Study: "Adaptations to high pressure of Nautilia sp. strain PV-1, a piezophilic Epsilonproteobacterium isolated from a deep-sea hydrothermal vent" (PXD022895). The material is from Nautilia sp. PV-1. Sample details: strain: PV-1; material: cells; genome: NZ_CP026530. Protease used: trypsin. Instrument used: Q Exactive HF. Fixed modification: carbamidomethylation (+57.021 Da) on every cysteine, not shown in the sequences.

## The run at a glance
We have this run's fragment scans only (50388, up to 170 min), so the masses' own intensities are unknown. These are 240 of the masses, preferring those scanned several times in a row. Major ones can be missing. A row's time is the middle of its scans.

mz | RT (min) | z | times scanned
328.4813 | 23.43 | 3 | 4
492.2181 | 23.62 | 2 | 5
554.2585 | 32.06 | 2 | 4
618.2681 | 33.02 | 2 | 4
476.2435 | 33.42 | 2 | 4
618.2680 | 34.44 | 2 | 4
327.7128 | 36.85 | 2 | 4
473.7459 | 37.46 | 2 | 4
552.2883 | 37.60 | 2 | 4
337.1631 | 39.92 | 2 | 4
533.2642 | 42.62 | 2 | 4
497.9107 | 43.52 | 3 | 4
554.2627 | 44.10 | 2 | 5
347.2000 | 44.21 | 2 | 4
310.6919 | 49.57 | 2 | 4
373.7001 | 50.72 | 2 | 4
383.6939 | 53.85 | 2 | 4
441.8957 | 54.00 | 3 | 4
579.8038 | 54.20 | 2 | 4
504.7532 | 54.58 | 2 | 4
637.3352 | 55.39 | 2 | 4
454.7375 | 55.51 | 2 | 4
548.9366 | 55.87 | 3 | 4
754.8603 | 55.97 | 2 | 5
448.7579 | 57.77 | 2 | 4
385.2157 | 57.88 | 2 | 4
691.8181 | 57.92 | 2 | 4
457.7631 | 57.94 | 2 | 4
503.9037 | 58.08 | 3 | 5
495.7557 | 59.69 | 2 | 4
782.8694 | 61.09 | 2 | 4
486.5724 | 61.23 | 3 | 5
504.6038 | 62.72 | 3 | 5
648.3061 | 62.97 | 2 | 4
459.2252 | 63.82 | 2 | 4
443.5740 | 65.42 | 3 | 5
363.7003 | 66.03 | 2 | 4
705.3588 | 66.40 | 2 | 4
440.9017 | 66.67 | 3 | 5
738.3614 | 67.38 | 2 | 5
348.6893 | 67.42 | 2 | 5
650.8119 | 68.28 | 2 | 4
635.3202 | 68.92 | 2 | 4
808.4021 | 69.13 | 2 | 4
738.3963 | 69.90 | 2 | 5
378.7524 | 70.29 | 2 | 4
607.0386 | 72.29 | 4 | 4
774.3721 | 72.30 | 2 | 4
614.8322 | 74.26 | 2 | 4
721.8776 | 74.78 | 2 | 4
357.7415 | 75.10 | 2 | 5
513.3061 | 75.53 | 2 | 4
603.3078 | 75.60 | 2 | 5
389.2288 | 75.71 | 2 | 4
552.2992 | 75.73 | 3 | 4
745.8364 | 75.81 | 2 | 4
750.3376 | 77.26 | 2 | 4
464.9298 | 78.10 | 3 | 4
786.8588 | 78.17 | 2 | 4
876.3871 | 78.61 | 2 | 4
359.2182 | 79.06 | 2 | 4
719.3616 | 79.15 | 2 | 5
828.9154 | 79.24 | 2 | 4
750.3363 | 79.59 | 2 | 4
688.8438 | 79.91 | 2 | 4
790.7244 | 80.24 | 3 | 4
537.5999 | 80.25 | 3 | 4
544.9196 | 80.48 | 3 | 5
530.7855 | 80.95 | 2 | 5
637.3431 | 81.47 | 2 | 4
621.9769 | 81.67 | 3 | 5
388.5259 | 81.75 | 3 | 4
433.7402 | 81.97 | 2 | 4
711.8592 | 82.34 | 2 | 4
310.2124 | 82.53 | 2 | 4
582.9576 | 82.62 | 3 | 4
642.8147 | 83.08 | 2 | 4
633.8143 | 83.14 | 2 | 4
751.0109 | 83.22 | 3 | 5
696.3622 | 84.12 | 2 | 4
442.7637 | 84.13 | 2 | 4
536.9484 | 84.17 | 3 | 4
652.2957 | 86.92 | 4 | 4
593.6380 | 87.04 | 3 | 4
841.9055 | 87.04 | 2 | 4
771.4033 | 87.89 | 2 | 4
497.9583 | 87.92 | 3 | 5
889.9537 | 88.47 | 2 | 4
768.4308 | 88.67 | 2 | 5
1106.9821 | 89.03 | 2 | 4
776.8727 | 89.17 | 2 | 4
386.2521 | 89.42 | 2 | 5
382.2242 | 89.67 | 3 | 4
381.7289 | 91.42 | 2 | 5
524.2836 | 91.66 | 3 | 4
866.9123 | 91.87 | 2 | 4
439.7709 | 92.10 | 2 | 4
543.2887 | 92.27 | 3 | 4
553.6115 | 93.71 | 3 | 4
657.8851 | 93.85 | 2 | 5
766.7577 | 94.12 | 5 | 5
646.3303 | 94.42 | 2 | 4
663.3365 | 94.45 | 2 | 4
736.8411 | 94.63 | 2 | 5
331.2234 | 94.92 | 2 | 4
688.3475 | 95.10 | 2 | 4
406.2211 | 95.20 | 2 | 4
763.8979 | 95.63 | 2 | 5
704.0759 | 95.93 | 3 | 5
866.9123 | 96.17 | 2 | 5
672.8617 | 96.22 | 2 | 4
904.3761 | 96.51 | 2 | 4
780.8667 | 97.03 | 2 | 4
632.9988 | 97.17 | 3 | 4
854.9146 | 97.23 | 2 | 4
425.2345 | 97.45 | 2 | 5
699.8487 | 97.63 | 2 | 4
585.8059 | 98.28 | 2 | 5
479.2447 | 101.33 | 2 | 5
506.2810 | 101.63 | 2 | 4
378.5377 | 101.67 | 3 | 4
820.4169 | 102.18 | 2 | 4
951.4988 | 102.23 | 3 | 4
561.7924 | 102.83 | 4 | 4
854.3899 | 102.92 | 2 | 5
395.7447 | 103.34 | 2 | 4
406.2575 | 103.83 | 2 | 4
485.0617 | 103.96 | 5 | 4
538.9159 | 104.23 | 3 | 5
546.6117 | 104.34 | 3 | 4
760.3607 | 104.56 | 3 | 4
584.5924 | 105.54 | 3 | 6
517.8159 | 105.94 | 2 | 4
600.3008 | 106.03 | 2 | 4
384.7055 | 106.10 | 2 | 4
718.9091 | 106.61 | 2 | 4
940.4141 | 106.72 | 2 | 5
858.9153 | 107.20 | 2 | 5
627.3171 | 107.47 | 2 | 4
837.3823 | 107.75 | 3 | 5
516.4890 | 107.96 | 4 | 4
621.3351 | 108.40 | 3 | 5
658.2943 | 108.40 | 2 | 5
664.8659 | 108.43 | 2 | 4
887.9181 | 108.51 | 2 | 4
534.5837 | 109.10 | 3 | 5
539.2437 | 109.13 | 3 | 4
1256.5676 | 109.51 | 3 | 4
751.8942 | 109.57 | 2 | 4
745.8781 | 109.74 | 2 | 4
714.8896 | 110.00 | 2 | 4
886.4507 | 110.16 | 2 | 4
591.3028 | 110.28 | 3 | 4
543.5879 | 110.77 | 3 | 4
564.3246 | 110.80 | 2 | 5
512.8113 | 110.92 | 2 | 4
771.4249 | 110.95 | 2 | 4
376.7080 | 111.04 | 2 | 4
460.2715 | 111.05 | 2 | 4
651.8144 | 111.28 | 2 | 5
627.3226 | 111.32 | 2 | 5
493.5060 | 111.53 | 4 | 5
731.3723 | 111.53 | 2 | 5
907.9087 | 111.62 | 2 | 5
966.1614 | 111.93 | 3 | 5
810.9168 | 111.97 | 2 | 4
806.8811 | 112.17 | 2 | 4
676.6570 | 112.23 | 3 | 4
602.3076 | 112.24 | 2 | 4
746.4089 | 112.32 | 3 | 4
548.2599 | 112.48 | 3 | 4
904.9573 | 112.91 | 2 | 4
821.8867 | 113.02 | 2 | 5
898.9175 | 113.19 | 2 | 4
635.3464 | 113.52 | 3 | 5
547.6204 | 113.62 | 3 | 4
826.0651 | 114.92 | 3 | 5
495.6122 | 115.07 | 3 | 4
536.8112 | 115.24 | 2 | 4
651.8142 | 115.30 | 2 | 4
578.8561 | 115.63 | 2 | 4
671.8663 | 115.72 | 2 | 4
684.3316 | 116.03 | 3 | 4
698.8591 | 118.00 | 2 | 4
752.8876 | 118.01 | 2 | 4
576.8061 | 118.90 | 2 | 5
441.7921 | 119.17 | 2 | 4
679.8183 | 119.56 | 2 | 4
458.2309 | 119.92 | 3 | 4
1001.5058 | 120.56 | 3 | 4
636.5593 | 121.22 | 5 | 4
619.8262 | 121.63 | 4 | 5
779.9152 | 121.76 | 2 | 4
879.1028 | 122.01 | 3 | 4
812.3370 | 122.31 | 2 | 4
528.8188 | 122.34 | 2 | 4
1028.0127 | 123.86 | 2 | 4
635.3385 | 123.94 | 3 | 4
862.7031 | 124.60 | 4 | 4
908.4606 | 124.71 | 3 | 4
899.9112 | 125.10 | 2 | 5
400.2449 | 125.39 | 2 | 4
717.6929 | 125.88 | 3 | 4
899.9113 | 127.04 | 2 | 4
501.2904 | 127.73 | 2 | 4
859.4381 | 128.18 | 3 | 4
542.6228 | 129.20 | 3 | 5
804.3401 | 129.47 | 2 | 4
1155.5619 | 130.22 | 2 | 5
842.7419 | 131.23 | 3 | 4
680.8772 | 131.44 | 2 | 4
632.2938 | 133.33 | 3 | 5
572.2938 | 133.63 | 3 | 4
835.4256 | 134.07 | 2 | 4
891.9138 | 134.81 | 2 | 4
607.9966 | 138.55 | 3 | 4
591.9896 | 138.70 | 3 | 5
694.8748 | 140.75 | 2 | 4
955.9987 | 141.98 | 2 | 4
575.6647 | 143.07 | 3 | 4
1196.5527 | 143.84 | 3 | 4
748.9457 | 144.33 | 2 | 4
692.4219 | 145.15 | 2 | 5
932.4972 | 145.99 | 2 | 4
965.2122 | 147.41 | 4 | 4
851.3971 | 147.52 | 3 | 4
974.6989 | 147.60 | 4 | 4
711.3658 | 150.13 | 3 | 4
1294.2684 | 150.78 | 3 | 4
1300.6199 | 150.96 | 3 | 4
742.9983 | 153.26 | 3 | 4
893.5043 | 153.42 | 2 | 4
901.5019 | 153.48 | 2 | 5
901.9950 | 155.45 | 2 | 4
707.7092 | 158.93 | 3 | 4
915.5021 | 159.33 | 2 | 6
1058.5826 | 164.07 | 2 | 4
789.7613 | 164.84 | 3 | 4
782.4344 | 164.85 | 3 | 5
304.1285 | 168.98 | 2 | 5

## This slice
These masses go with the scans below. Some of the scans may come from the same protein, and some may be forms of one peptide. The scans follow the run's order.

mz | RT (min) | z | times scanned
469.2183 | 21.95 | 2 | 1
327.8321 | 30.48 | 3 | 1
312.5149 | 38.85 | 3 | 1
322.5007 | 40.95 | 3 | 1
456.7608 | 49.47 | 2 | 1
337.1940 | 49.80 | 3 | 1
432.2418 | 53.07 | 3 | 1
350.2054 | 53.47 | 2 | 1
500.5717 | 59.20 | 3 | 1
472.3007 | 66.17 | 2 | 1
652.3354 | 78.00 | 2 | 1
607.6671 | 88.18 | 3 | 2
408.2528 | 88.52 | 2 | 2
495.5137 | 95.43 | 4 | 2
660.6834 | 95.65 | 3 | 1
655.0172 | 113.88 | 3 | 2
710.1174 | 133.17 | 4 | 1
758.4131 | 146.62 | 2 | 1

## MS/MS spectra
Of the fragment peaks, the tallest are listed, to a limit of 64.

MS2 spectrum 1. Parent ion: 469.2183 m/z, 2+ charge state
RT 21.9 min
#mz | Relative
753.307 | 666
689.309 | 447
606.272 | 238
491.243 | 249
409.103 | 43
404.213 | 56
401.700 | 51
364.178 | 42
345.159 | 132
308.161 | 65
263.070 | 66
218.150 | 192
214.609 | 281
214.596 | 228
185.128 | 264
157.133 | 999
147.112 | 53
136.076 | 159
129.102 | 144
Interpreted peaks: y1-H2O (129.10), y1 (147.11), a2 (157.13), b2 (185.13), y2 (218.15), M(ox)D internal (263.07), y4 (404.21), y5 (491.24), y6 (606.27), y7-CH4SO (689.31), y7 (753.31)
ID: AIM(ox)DSGEAK (almost certain)

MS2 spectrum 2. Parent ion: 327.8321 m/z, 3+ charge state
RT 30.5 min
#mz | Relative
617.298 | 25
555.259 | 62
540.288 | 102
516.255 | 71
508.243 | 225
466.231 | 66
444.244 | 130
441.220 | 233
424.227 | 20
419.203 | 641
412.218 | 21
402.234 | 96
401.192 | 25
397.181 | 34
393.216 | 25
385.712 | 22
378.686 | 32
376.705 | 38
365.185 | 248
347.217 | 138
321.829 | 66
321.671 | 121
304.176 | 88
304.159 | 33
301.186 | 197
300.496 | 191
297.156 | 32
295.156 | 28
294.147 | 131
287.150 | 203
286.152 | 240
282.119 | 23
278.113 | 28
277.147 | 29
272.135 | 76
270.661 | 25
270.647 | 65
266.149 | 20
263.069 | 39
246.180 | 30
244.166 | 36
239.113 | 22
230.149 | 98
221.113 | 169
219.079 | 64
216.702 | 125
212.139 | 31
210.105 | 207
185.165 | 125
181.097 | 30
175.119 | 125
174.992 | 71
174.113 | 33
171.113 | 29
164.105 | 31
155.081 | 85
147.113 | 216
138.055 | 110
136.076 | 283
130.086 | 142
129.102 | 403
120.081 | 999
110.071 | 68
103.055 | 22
Interpreted peaks: immonium F (120.08), y1-H2O (129.10), y1-NH3 (130.09), y1 (147.11), b3^2 (210.11), AM(ox) internal (219.08), y2-CH4SO (230.15), RD internal (272.14), b2-NH3 (287.15), y2 (294.15), y3-CH4SO (301.19), b2 (304.18), precursor-H2O^3 (321.83), y3 (365.19), b3-H2O (401.19), y4-CH4SO (402.23), b3 (419.20), y4 (466.23), b4 (516.26), b5 (617.30)
ID: FRDPTAM(ox)K (almost certain)

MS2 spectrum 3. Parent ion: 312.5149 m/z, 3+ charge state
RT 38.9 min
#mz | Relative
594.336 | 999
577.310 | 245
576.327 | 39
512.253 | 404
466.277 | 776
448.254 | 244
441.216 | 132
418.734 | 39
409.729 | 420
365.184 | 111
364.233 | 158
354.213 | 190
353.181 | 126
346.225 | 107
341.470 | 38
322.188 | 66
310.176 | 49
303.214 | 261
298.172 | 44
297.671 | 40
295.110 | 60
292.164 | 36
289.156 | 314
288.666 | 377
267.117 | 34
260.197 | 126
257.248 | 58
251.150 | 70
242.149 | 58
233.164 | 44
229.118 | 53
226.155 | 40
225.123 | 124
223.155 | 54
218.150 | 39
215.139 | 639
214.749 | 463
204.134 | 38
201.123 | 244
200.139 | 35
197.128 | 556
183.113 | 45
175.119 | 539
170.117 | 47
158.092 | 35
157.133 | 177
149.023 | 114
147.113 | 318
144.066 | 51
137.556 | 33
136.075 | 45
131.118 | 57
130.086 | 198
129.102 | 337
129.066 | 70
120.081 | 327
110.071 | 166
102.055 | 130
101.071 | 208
Interpreted peaks: immonium Q (101.07), immonium E (102.06), immonium Y (136.08), y1-NH3 (158.09), y1 (175.12), a2 (201.12), b2 (229.12), y4-NH3^2 (289.16), y4^2 (297.67), y2 (303.21), y5^2 (354.21), y6-H2O^2 (409.73), y6^2 (418.73), y3 (466.28), y4-H2O (576.33), y4-NH3 (577.31), y4 (594.34)
ID: VEIQYKR (almost certain)

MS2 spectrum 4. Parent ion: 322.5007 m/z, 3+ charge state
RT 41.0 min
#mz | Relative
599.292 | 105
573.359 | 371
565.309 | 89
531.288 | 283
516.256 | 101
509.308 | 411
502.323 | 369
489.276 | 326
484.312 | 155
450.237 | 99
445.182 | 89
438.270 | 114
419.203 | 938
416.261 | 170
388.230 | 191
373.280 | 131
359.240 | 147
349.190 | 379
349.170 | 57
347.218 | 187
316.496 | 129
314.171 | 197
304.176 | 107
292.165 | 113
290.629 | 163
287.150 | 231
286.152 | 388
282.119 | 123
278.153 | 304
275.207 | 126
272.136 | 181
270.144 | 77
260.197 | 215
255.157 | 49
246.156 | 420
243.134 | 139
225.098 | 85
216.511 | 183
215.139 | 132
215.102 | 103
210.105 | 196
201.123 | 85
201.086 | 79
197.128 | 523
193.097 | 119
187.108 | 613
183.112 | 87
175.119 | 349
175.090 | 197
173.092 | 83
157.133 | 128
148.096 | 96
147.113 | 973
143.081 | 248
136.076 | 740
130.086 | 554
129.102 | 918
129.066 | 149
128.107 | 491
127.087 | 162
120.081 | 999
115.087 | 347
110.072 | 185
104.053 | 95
Relative to scan 2, this peptide measures about 15.99 Da lighter. Shared peaks include scan 2's b2, b3, b3^2, b4 and y1. Shifted by that mass: that scan's y2 to 278.15, y3 to 349.19, y4 to 450.24.
Interpreted peaks: immonium M (104.05), immonium F (120.08), y1-H2O (129.10), y1-NH3 (130.09), y1 (147.11), b3^2 (210.11), PTA internal (270.14), y2 (278.15), b2-NH3 (287.15), b2 (304.18), precursor-H2O^3 (316.50), y3 (349.19), b3 (419.20), y4 (450.24), b4 (516.26), b5-H2O (599.29)
ID: FRDPTAMK (almost certain)

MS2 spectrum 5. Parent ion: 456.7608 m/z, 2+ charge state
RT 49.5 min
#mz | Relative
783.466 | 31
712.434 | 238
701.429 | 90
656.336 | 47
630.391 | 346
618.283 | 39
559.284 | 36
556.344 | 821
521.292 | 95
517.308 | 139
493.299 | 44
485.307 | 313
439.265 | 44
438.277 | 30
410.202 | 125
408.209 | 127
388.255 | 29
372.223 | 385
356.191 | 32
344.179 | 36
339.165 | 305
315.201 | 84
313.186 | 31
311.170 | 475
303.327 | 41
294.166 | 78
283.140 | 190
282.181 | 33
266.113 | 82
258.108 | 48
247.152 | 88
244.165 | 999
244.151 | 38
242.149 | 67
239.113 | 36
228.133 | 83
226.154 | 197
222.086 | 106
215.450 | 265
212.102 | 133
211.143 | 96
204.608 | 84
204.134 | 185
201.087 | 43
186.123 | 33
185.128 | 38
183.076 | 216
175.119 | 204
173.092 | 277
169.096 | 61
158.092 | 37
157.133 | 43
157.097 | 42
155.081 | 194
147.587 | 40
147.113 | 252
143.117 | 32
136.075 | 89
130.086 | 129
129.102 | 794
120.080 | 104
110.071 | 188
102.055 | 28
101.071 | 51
Interpreted peaks: a1 (102.06), y1-H2O (129.10), y1-NH3 (130.09), y1 (147.11), GV internal (157.10), AI-CO internal (157.13), AP internal (169.10), a2 (173.09), b2-H2O (183.08), AI internal (185.13), b2 (201.09), y2-H2O (226.15), AGV internal (228.13), AIG internal (242.15), y2 (244.17), b3 (258.11), AIGA internal (313.19), y3 (315.20), b4-H2O (339.17), y4 (372.22), b5-H2O (410.20), y5 (485.31), y6 (556.34), y8 (712.43), y9 (783.47)
ID: EAGVAIGAPK (almost certain)

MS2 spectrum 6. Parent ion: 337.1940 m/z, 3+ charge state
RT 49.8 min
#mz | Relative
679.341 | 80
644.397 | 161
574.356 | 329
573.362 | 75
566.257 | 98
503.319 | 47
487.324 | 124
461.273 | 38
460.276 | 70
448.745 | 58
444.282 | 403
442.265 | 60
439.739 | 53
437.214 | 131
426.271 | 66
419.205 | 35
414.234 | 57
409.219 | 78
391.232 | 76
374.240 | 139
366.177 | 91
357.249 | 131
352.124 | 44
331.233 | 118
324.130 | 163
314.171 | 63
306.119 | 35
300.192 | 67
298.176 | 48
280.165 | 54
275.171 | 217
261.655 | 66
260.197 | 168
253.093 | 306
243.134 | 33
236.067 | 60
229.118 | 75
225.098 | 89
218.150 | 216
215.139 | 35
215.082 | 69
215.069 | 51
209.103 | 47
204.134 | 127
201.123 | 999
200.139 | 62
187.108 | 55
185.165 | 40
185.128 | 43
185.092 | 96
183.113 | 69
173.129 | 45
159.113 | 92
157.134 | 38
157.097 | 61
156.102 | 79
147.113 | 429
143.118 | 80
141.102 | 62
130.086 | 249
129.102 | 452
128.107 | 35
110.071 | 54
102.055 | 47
Interpreted peaks: immonium E (102.06), immonium H (110.07), y1-H2O (129.10), y1-NH3 (130.09), y1 (147.11), y2-H2O (200.14), a2 (201.12), y2 (218.15), b2 (229.12), AIE internal (314.17), DHA internal (324.13), y3 (331.23), b3 (366.18), y7^2 (391.23), a4 (409.22), b4-H2O (419.21), b4 (437.21), y8-H2O^2 (439.74), y4-H2O (442.27), y8^2 (448.75), y4 (460.28), y5 (573.36), y6 (644.40), b6 (679.34)
ID: IDHAIELAK (almost certain)

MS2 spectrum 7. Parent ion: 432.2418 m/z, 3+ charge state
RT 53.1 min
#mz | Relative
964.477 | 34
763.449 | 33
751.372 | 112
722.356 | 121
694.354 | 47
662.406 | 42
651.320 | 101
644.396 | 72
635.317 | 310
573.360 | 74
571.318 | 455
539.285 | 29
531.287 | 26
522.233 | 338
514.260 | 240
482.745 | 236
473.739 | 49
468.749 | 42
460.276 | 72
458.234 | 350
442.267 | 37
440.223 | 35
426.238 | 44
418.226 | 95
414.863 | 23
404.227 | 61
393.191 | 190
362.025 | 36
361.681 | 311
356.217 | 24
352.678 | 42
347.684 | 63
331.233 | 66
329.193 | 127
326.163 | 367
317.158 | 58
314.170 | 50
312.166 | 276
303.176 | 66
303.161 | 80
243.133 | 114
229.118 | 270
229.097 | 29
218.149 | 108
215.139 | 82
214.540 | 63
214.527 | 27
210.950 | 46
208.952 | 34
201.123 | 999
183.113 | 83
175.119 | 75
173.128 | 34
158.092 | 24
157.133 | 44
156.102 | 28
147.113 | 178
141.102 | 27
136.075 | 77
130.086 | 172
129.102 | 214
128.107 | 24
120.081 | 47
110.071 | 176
Compared with scan 6, the neutral mass is about 285.14 Da heavier. The peaks in common include that scan's y1, y2, y3, y4, y5 and y6. Moved by the same mass: that scan's b2 to 514.26 (b4 here), b3 to 651.32 (b5 here), b4 to 722.36 (b6 here), b6 to 964.48 (b8 here).
Interpreted peaks: immonium H (110.07), y1-H2O (129.10), y1-NH3 (130.09), y1 (147.11), y2-NH3 (201.12), IE-CO internal (215.14), y2 (218.15), ID internal (229.12), IE internal (243.13), AIE internal (314.17), b5-H2O^2 (317.16), b5^2 (326.16), y3 (331.23), b6-H2O^2 (352.68), IEL internal (356.22), b6^2 (361.68), b7^2 (418.23), precursor-H2O^3 (426.24), y4-H2O (442.27), y4 (460.28), b8-H2O^2 (473.74), b8^2 (482.75), b4 (514.26), b9^2 (539.29), y5 (573.36), y6 (644.40), b5 (651.32), b6 (722.36), y7-H2O (763.45), b8 (964.48)
ID: ERIDHAIELAK (almost certain)

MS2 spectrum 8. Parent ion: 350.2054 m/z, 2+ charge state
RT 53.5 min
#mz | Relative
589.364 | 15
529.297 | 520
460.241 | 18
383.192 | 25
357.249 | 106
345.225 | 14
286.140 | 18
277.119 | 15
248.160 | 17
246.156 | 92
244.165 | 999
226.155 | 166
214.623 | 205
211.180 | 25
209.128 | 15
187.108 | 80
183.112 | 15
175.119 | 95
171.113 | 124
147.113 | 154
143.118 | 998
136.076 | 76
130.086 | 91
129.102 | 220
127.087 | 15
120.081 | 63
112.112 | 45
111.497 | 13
Interpreted peaks: y1-H2O (129.10), y1-NH3 (130.09), a2 (143.12), y1 (147.11), b2 (171.11), y2-H2O (226.16), y2 (244.17), LGD internal (286.14), y3 (357.25), GDIP internal (383.19), y5 (529.30)
ID: GLGDIPK (highly likely)

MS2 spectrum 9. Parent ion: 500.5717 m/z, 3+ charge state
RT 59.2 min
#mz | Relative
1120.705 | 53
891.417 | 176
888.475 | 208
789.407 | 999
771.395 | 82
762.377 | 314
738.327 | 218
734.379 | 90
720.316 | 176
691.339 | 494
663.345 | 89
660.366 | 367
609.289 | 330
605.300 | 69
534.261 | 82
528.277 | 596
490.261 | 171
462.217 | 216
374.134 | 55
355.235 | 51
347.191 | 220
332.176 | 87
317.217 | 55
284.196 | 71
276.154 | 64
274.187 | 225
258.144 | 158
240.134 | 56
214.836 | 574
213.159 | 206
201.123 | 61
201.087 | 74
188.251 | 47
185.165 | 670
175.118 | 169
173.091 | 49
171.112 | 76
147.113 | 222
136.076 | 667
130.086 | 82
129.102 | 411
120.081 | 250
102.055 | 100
Interpreted peaks: immonium E (102.06), immonium F (120.08), y1-H2O (129.10), y1-NH3 (130.09), immonium Y (136.08), y1 (147.11), AE-CO internal (173.09), AE internal (201.09), y2-H2O (258.14), y2 (276.15), y3 (347.19), y4 (462.22), b4 (528.28), y5 (609.29), a5 (663.35), b5 (691.34), y6-H2O (720.32), a6 (734.38), y6 (738.33), b6 (762.38), b7 (891.42)
ID: LRD(me)EYAEFDAEK (about even); alternatively LR(me)DEYAEFDAEK (less likely); alternatively LRDE(me)YAEFDAEK (less likely)
The doubt is over which residue is modified.

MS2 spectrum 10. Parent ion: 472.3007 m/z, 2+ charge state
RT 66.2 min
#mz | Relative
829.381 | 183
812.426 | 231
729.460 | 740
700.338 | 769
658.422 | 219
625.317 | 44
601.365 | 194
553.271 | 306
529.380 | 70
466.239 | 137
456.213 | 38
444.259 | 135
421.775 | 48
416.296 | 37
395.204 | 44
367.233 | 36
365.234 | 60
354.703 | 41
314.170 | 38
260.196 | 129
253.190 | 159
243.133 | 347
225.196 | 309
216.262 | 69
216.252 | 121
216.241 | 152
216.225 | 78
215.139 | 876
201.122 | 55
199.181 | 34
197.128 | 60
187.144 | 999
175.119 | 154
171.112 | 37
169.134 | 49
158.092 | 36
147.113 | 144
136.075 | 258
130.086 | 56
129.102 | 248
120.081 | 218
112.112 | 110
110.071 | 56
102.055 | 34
Interpreted peaks: immonium E (102.06), y1-H2O (129.10), y1-NH3 (130.09), y1 (147.11), a2 (187.14), b2-H2O (197.13), b2 (215.14), EL internal (243.13), LAE internal (314.17), y6^2 (365.23), y3 (416.30), y7^2 (421.78), y4 (529.38), y5 (658.42), y6 (729.46)
ID: TLAELIRK (highly likely)

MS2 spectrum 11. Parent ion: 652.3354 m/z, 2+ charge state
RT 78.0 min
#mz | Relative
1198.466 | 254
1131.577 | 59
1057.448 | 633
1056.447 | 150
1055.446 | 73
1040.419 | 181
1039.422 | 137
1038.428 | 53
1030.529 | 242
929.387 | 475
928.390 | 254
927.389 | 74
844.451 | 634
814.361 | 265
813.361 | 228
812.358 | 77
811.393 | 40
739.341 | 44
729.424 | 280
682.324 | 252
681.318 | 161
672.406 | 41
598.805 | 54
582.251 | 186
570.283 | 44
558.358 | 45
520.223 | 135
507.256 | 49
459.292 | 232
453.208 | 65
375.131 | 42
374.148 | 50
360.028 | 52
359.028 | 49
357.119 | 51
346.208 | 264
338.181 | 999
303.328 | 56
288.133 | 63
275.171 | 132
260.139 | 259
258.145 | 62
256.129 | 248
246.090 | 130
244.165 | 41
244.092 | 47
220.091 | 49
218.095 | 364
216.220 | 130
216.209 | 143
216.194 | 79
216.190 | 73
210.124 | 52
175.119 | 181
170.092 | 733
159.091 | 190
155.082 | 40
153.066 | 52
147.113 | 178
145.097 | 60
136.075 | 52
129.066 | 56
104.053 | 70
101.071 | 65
Interpreted peaks: immonium Q (101.07), a2 (145.10), y1 (147.11), b2-H2O (155.08), immonium W (159.09), b3-H2O (256.13), y2-NH3 (258.15), y2 (275.17), y3 (346.21), y4 (459.29), y9-NH3^2 (507.26), y5 (558.36), y6 (672.41), y7 (729.42), y8 (844.45), y9 (1030.53), y10 (1131.58)
ID: ATTWDGNVLAQK (almost certain)
Another precursor seems to contribute: NMQDMVEDYR, charge 2, m/z 650.77; its peaks: y1 (175.12), b2 (246.09), y2 (338.18), b3 (374.15), y3 (453.21), y4 (582.25), y5 (681.32), y6 (812.36), y7 (927.39), y8 (1055.45)

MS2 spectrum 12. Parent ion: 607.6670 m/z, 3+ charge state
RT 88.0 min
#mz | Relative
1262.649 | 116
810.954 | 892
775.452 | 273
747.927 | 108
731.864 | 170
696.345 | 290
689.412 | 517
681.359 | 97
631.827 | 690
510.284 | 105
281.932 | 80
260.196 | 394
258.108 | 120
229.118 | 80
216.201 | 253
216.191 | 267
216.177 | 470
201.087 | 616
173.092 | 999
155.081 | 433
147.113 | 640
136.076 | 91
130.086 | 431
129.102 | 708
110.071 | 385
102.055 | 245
Interpreted peaks: immonium E (102.06), immonium H (110.07), y1-H2O (129.10), y1-NH3 (130.09), y1 (147.11), a2 (173.09), b2 (201.09), LD internal (229.12), b3 (258.11), y2 (260.20), y12^2 (689.41), b14^2 (731.86), y7 (775.45), y15^2 (810.95)
ID: AEGADVRPLHSTLDVLK (highly likely)

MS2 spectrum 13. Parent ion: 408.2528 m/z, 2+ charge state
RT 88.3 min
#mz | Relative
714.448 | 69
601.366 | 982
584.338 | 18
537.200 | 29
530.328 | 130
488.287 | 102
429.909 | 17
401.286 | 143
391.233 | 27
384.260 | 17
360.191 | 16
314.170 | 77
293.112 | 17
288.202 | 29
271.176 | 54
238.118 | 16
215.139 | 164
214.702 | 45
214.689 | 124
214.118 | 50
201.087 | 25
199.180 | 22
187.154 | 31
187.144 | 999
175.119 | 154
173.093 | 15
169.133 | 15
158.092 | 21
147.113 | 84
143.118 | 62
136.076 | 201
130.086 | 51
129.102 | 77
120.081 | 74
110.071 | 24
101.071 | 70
Against scan 10, this peptide measures about 128.10 Da lighter. Recurring here: scan 10's b2. Moved by the same mass: that scan's y3 to 288.20 (y2 here), y4 to 401.29 (y3 here), y5 to 530.33 (y4 here), y6 to 601.37 (y5 here).
Interpreted peaks: y1-NH3 (158.09), AE-CO internal (173.09), y1 (175.12), a2 (187.14), AE internal (201.09), b2 (215.14), y2-NH3 (271.18), y2 (288.20), LAE internal (314.17), y3-NH3 (384.26), y3 (401.29), y4 (530.33), y5-NH3 (584.34), y5 (601.37), y6 (714.45)
ID: TLAELIR (almost certain)

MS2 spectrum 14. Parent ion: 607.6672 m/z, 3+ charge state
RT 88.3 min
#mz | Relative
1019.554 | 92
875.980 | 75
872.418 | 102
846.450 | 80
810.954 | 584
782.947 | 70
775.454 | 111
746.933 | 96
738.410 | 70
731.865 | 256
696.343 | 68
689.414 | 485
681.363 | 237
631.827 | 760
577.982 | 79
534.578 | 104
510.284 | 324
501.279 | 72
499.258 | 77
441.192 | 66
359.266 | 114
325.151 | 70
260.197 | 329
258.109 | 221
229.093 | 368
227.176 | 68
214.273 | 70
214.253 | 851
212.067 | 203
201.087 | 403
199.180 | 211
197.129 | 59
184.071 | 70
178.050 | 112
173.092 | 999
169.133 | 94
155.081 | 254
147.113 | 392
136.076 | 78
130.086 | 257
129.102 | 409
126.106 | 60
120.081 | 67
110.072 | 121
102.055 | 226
The same precursor as scan 12 and at about the same time. Shared peaks include scan 12's b2, b3, b14^2, y1, y2, y7, y12^2 and y15^2.
Interpreted peaks: immonium E (102.06), immonium H (110.07), y1-H2O (129.10), y1-NH3 (130.09), y1 (147.11), a2 (173.09), b2 (201.09), b3 (258.11), y2 (260.20), y3 (359.27), y12^2 (689.41), b14^2 (731.87), y13-NH3^2 (738.41), y13^2 (746.93), y7 (775.45), y15^2 (810.95)
ID: AEGADVRPLHSTLDVLK (almost certain)

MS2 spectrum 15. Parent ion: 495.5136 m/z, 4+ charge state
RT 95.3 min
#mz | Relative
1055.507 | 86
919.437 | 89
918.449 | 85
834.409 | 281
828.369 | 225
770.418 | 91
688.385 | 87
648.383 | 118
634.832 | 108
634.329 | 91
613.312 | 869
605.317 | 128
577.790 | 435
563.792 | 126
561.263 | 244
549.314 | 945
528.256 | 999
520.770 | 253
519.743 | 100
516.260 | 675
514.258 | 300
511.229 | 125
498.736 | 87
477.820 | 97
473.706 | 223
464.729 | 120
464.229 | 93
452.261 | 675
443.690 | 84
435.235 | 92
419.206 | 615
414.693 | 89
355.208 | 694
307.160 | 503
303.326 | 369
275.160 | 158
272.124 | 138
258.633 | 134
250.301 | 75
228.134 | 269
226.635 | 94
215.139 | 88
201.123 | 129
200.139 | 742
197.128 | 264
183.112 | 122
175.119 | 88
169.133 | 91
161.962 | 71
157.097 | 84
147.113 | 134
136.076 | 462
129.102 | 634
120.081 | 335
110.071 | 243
Interpreted peaks: immonium H (110.07), immonium Y (136.08), VP-CO internal (169.13), y1 (175.12), VP internal (197.13), a2 (200.14), y4-CH4SO^2 (226.64), b2 (228.13), y4^2 (258.63), y5-CH4SO^2 (275.16), y5^2 (307.16), y3-CH4SO (355.21), y3 (419.21), y4-CH4SO (452.26), y4 (516.26), b8-NH3^2 (519.74), b8^2 (528.26), y5-CH4SO (549.31), b9^2 (577.79), y5 (613.31), b10^2 (634.33), b10^2+i (634.83), y6-CH4SO (648.38), b7 (918.45), b8 (1055.51)
ID: NIYYHINHVLVPPPM(ox)R (almost certain)

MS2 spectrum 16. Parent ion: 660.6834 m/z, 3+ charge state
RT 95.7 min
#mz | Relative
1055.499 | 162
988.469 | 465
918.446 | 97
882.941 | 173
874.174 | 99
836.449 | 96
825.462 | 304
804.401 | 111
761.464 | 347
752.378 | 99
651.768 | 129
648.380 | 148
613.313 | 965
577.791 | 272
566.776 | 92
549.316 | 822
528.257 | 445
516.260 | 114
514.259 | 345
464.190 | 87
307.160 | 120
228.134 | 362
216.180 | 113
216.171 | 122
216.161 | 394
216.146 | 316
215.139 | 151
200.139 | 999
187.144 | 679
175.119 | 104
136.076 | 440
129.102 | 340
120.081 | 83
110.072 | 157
Interpreted peaks: immonium H (110.07), immonium Y (136.08), y1 (175.12), a2 (200.14), b2 (228.13), y5^2 (307.16), YYH internal (464.19), y4 (516.26), b8^2 (528.26), y5-CH4SO (549.32), b9^2 (577.79), y5 (613.31), y6-CH4SO (648.38), y7-CH4SO (761.46), b6 (804.40), y7 (825.46), b7 (918.45), b8 (1055.50)
ID: NIYYHINHVLVPPPM(ox)R as its M+1 isotope (almost certain)

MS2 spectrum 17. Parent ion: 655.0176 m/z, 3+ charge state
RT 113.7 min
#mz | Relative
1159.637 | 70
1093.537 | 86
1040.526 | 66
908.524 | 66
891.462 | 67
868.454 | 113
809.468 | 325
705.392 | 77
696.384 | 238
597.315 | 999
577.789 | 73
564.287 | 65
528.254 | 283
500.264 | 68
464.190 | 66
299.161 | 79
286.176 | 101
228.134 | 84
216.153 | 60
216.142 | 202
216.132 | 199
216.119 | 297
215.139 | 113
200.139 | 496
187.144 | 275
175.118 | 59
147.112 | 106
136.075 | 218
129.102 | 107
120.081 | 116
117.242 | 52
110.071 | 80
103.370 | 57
Relative to scan 15, the neutral mass is about 15.99 Da lighter. The peaks in common include that scan's b2, b8^2, b9^2 and y1. Moved by the same mass, divided by the ion's charge: that scan's y4 to 500.26, y5 to 597.32, y5^2 to 299.16.
Interpreted peaks: immonium H (110.07), immonium Y (136.08), y1 (175.12), a2 (200.14), b2 (228.13), y5^2 (299.16), YYH internal (464.19), y4 (500.26), b8^2 (528.25), b9^2 (577.79), y5 (597.32), y6 (696.38), y12^2 (705.39), y7 (809.47), y14^2 (868.45), y10 (1159.64)
ID: NIYYHINHVLVPPPMR (almost certain)

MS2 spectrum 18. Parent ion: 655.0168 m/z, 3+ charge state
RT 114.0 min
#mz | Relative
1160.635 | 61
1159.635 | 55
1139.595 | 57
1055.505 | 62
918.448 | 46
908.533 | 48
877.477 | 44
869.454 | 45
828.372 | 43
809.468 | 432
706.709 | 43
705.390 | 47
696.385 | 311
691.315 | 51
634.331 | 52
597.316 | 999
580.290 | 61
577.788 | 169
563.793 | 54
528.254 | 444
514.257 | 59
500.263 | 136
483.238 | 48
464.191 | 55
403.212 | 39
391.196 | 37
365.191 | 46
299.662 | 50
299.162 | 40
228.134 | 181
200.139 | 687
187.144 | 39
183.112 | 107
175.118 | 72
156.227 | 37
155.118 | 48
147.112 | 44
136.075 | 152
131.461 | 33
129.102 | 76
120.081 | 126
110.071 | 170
Same precursor as scan 17 and at about the same time. The peaks in common include scan 17's y1, y4, y5, y5^2, y6, y7, y10 and y12^2.
Interpreted peaks: immonium H (110.07), immonium Y (136.08), y1 (175.12), a2 (200.14), b2 (228.13), y5^2 (299.16), HIN internal (365.19), b3 (391.20), y3 (403.21), YYH internal (464.19), y4-NH3 (483.24), y4 (500.26), b8^2 (528.25), b9^2 (577.79), y5-NH3 (580.29), y5 (597.32), b10^2 (634.33), b5 (691.32), y6 (696.39), y12^2 (705.39), y7 (809.47), y8 (908.53), b7 (918.45), b8 (1055.51), y10 (1159.64), y10+i (1160.64)
ID: NIYYHINHVLVPPPMR (almost certain)

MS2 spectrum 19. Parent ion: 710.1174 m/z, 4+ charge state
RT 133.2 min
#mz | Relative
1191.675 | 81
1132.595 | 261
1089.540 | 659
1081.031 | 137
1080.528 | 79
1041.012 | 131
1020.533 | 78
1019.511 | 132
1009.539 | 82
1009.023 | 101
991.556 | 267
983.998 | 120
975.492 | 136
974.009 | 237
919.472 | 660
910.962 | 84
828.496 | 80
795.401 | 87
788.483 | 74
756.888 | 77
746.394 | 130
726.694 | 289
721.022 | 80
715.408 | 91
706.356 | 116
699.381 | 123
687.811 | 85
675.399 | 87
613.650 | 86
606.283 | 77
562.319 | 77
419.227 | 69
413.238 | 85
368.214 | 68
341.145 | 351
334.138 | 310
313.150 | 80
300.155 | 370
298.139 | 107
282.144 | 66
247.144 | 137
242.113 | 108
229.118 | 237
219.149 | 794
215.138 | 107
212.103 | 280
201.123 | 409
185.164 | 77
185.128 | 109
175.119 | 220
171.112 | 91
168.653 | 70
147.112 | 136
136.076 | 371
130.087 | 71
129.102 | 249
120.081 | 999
Interpreted peaks: immonium F (120.08), y1 (175.12), DI-CO internal (201.12), PN internal (212.10), a2 (219.15), DI internal (229.12), b2 (247.14), ADI internal (300.16), FAD internal (334.14), PNE internal (341.15), ADIL internal (413.24), y11^2 (699.38), y18^3 (726.69), y6 (746.39), y12^2 (756.89), y15-NH3^2 (910.96), y15^2 (919.47), y16-NH3^2 (975.49), y16^2 (984.00), y8 (1019.51), y17^2 (1041.01), y18-H2O^2 (1080.53), y18-NH3^2 (1081.03), y18^2 (1089.54), y9 (1132.60)
ID: VFADILPNEPIDDHKLCICGQILR as its M+1 isotope (highly likely)

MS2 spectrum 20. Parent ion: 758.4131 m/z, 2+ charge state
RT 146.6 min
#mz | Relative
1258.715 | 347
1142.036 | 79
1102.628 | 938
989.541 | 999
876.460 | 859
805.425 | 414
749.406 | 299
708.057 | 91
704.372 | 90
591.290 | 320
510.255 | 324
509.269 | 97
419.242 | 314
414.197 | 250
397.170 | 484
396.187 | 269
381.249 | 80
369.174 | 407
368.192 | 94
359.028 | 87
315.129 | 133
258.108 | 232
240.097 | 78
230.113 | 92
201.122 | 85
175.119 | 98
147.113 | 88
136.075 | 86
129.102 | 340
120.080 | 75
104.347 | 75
Interpreted peaks: nothing assigned
ID: not identified

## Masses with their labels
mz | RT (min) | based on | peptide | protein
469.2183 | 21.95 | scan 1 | AIM(ox)DSGEAK | hypD
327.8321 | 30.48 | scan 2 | FRDPTAM(ox)K | hypD
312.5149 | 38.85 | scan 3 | VEIQYKR | hypD
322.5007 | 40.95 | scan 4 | FRDPTAMK | hypD
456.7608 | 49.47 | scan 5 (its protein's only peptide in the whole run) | EAGVAIGAPK | pstA (rests on one peptide)
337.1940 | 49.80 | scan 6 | IDHAIELAK | hypD
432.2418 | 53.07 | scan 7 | ERIDHAIELAK | hypD
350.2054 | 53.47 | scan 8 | GLGDIPK | hypD
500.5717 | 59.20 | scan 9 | LRD(me)EYAEFDAEK (site uncertain) | hypD
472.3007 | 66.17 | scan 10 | TLAELIRK | hypD
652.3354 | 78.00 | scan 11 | ATTWDGNVLAQK | hypD
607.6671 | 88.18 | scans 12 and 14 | AEGADVRPLHSTLDVLK | hypD
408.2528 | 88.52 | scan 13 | TLAELIR | hypD
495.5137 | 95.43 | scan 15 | NIYYHINHVLVPPPM(ox)R | hypD
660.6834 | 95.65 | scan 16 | NIYYHINHVLVPPPM(ox)R as its M+1 isotope | hypD
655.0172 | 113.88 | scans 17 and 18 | NIYYHINHVLVPPPMR | hypD
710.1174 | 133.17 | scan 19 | VFADILPNEPIDDHKLCICGQILR as its M+1 isotope | hypD
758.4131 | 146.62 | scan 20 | unknown | -

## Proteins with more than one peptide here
- Scans 1, 2, 3, 4, 6, 7, 8, 9, 10, 11, 12, 13, 14, 15, 16, 17, 18 and 19: 13 peptides of Hydrogenase expression/formation protein HypD (hypD, B9L934, Nautilia profundicola). These scans cover residues 13-28, 79-89, 116-132, 170-194, 252-270, 286-292 and 297-332 of its 372 residues.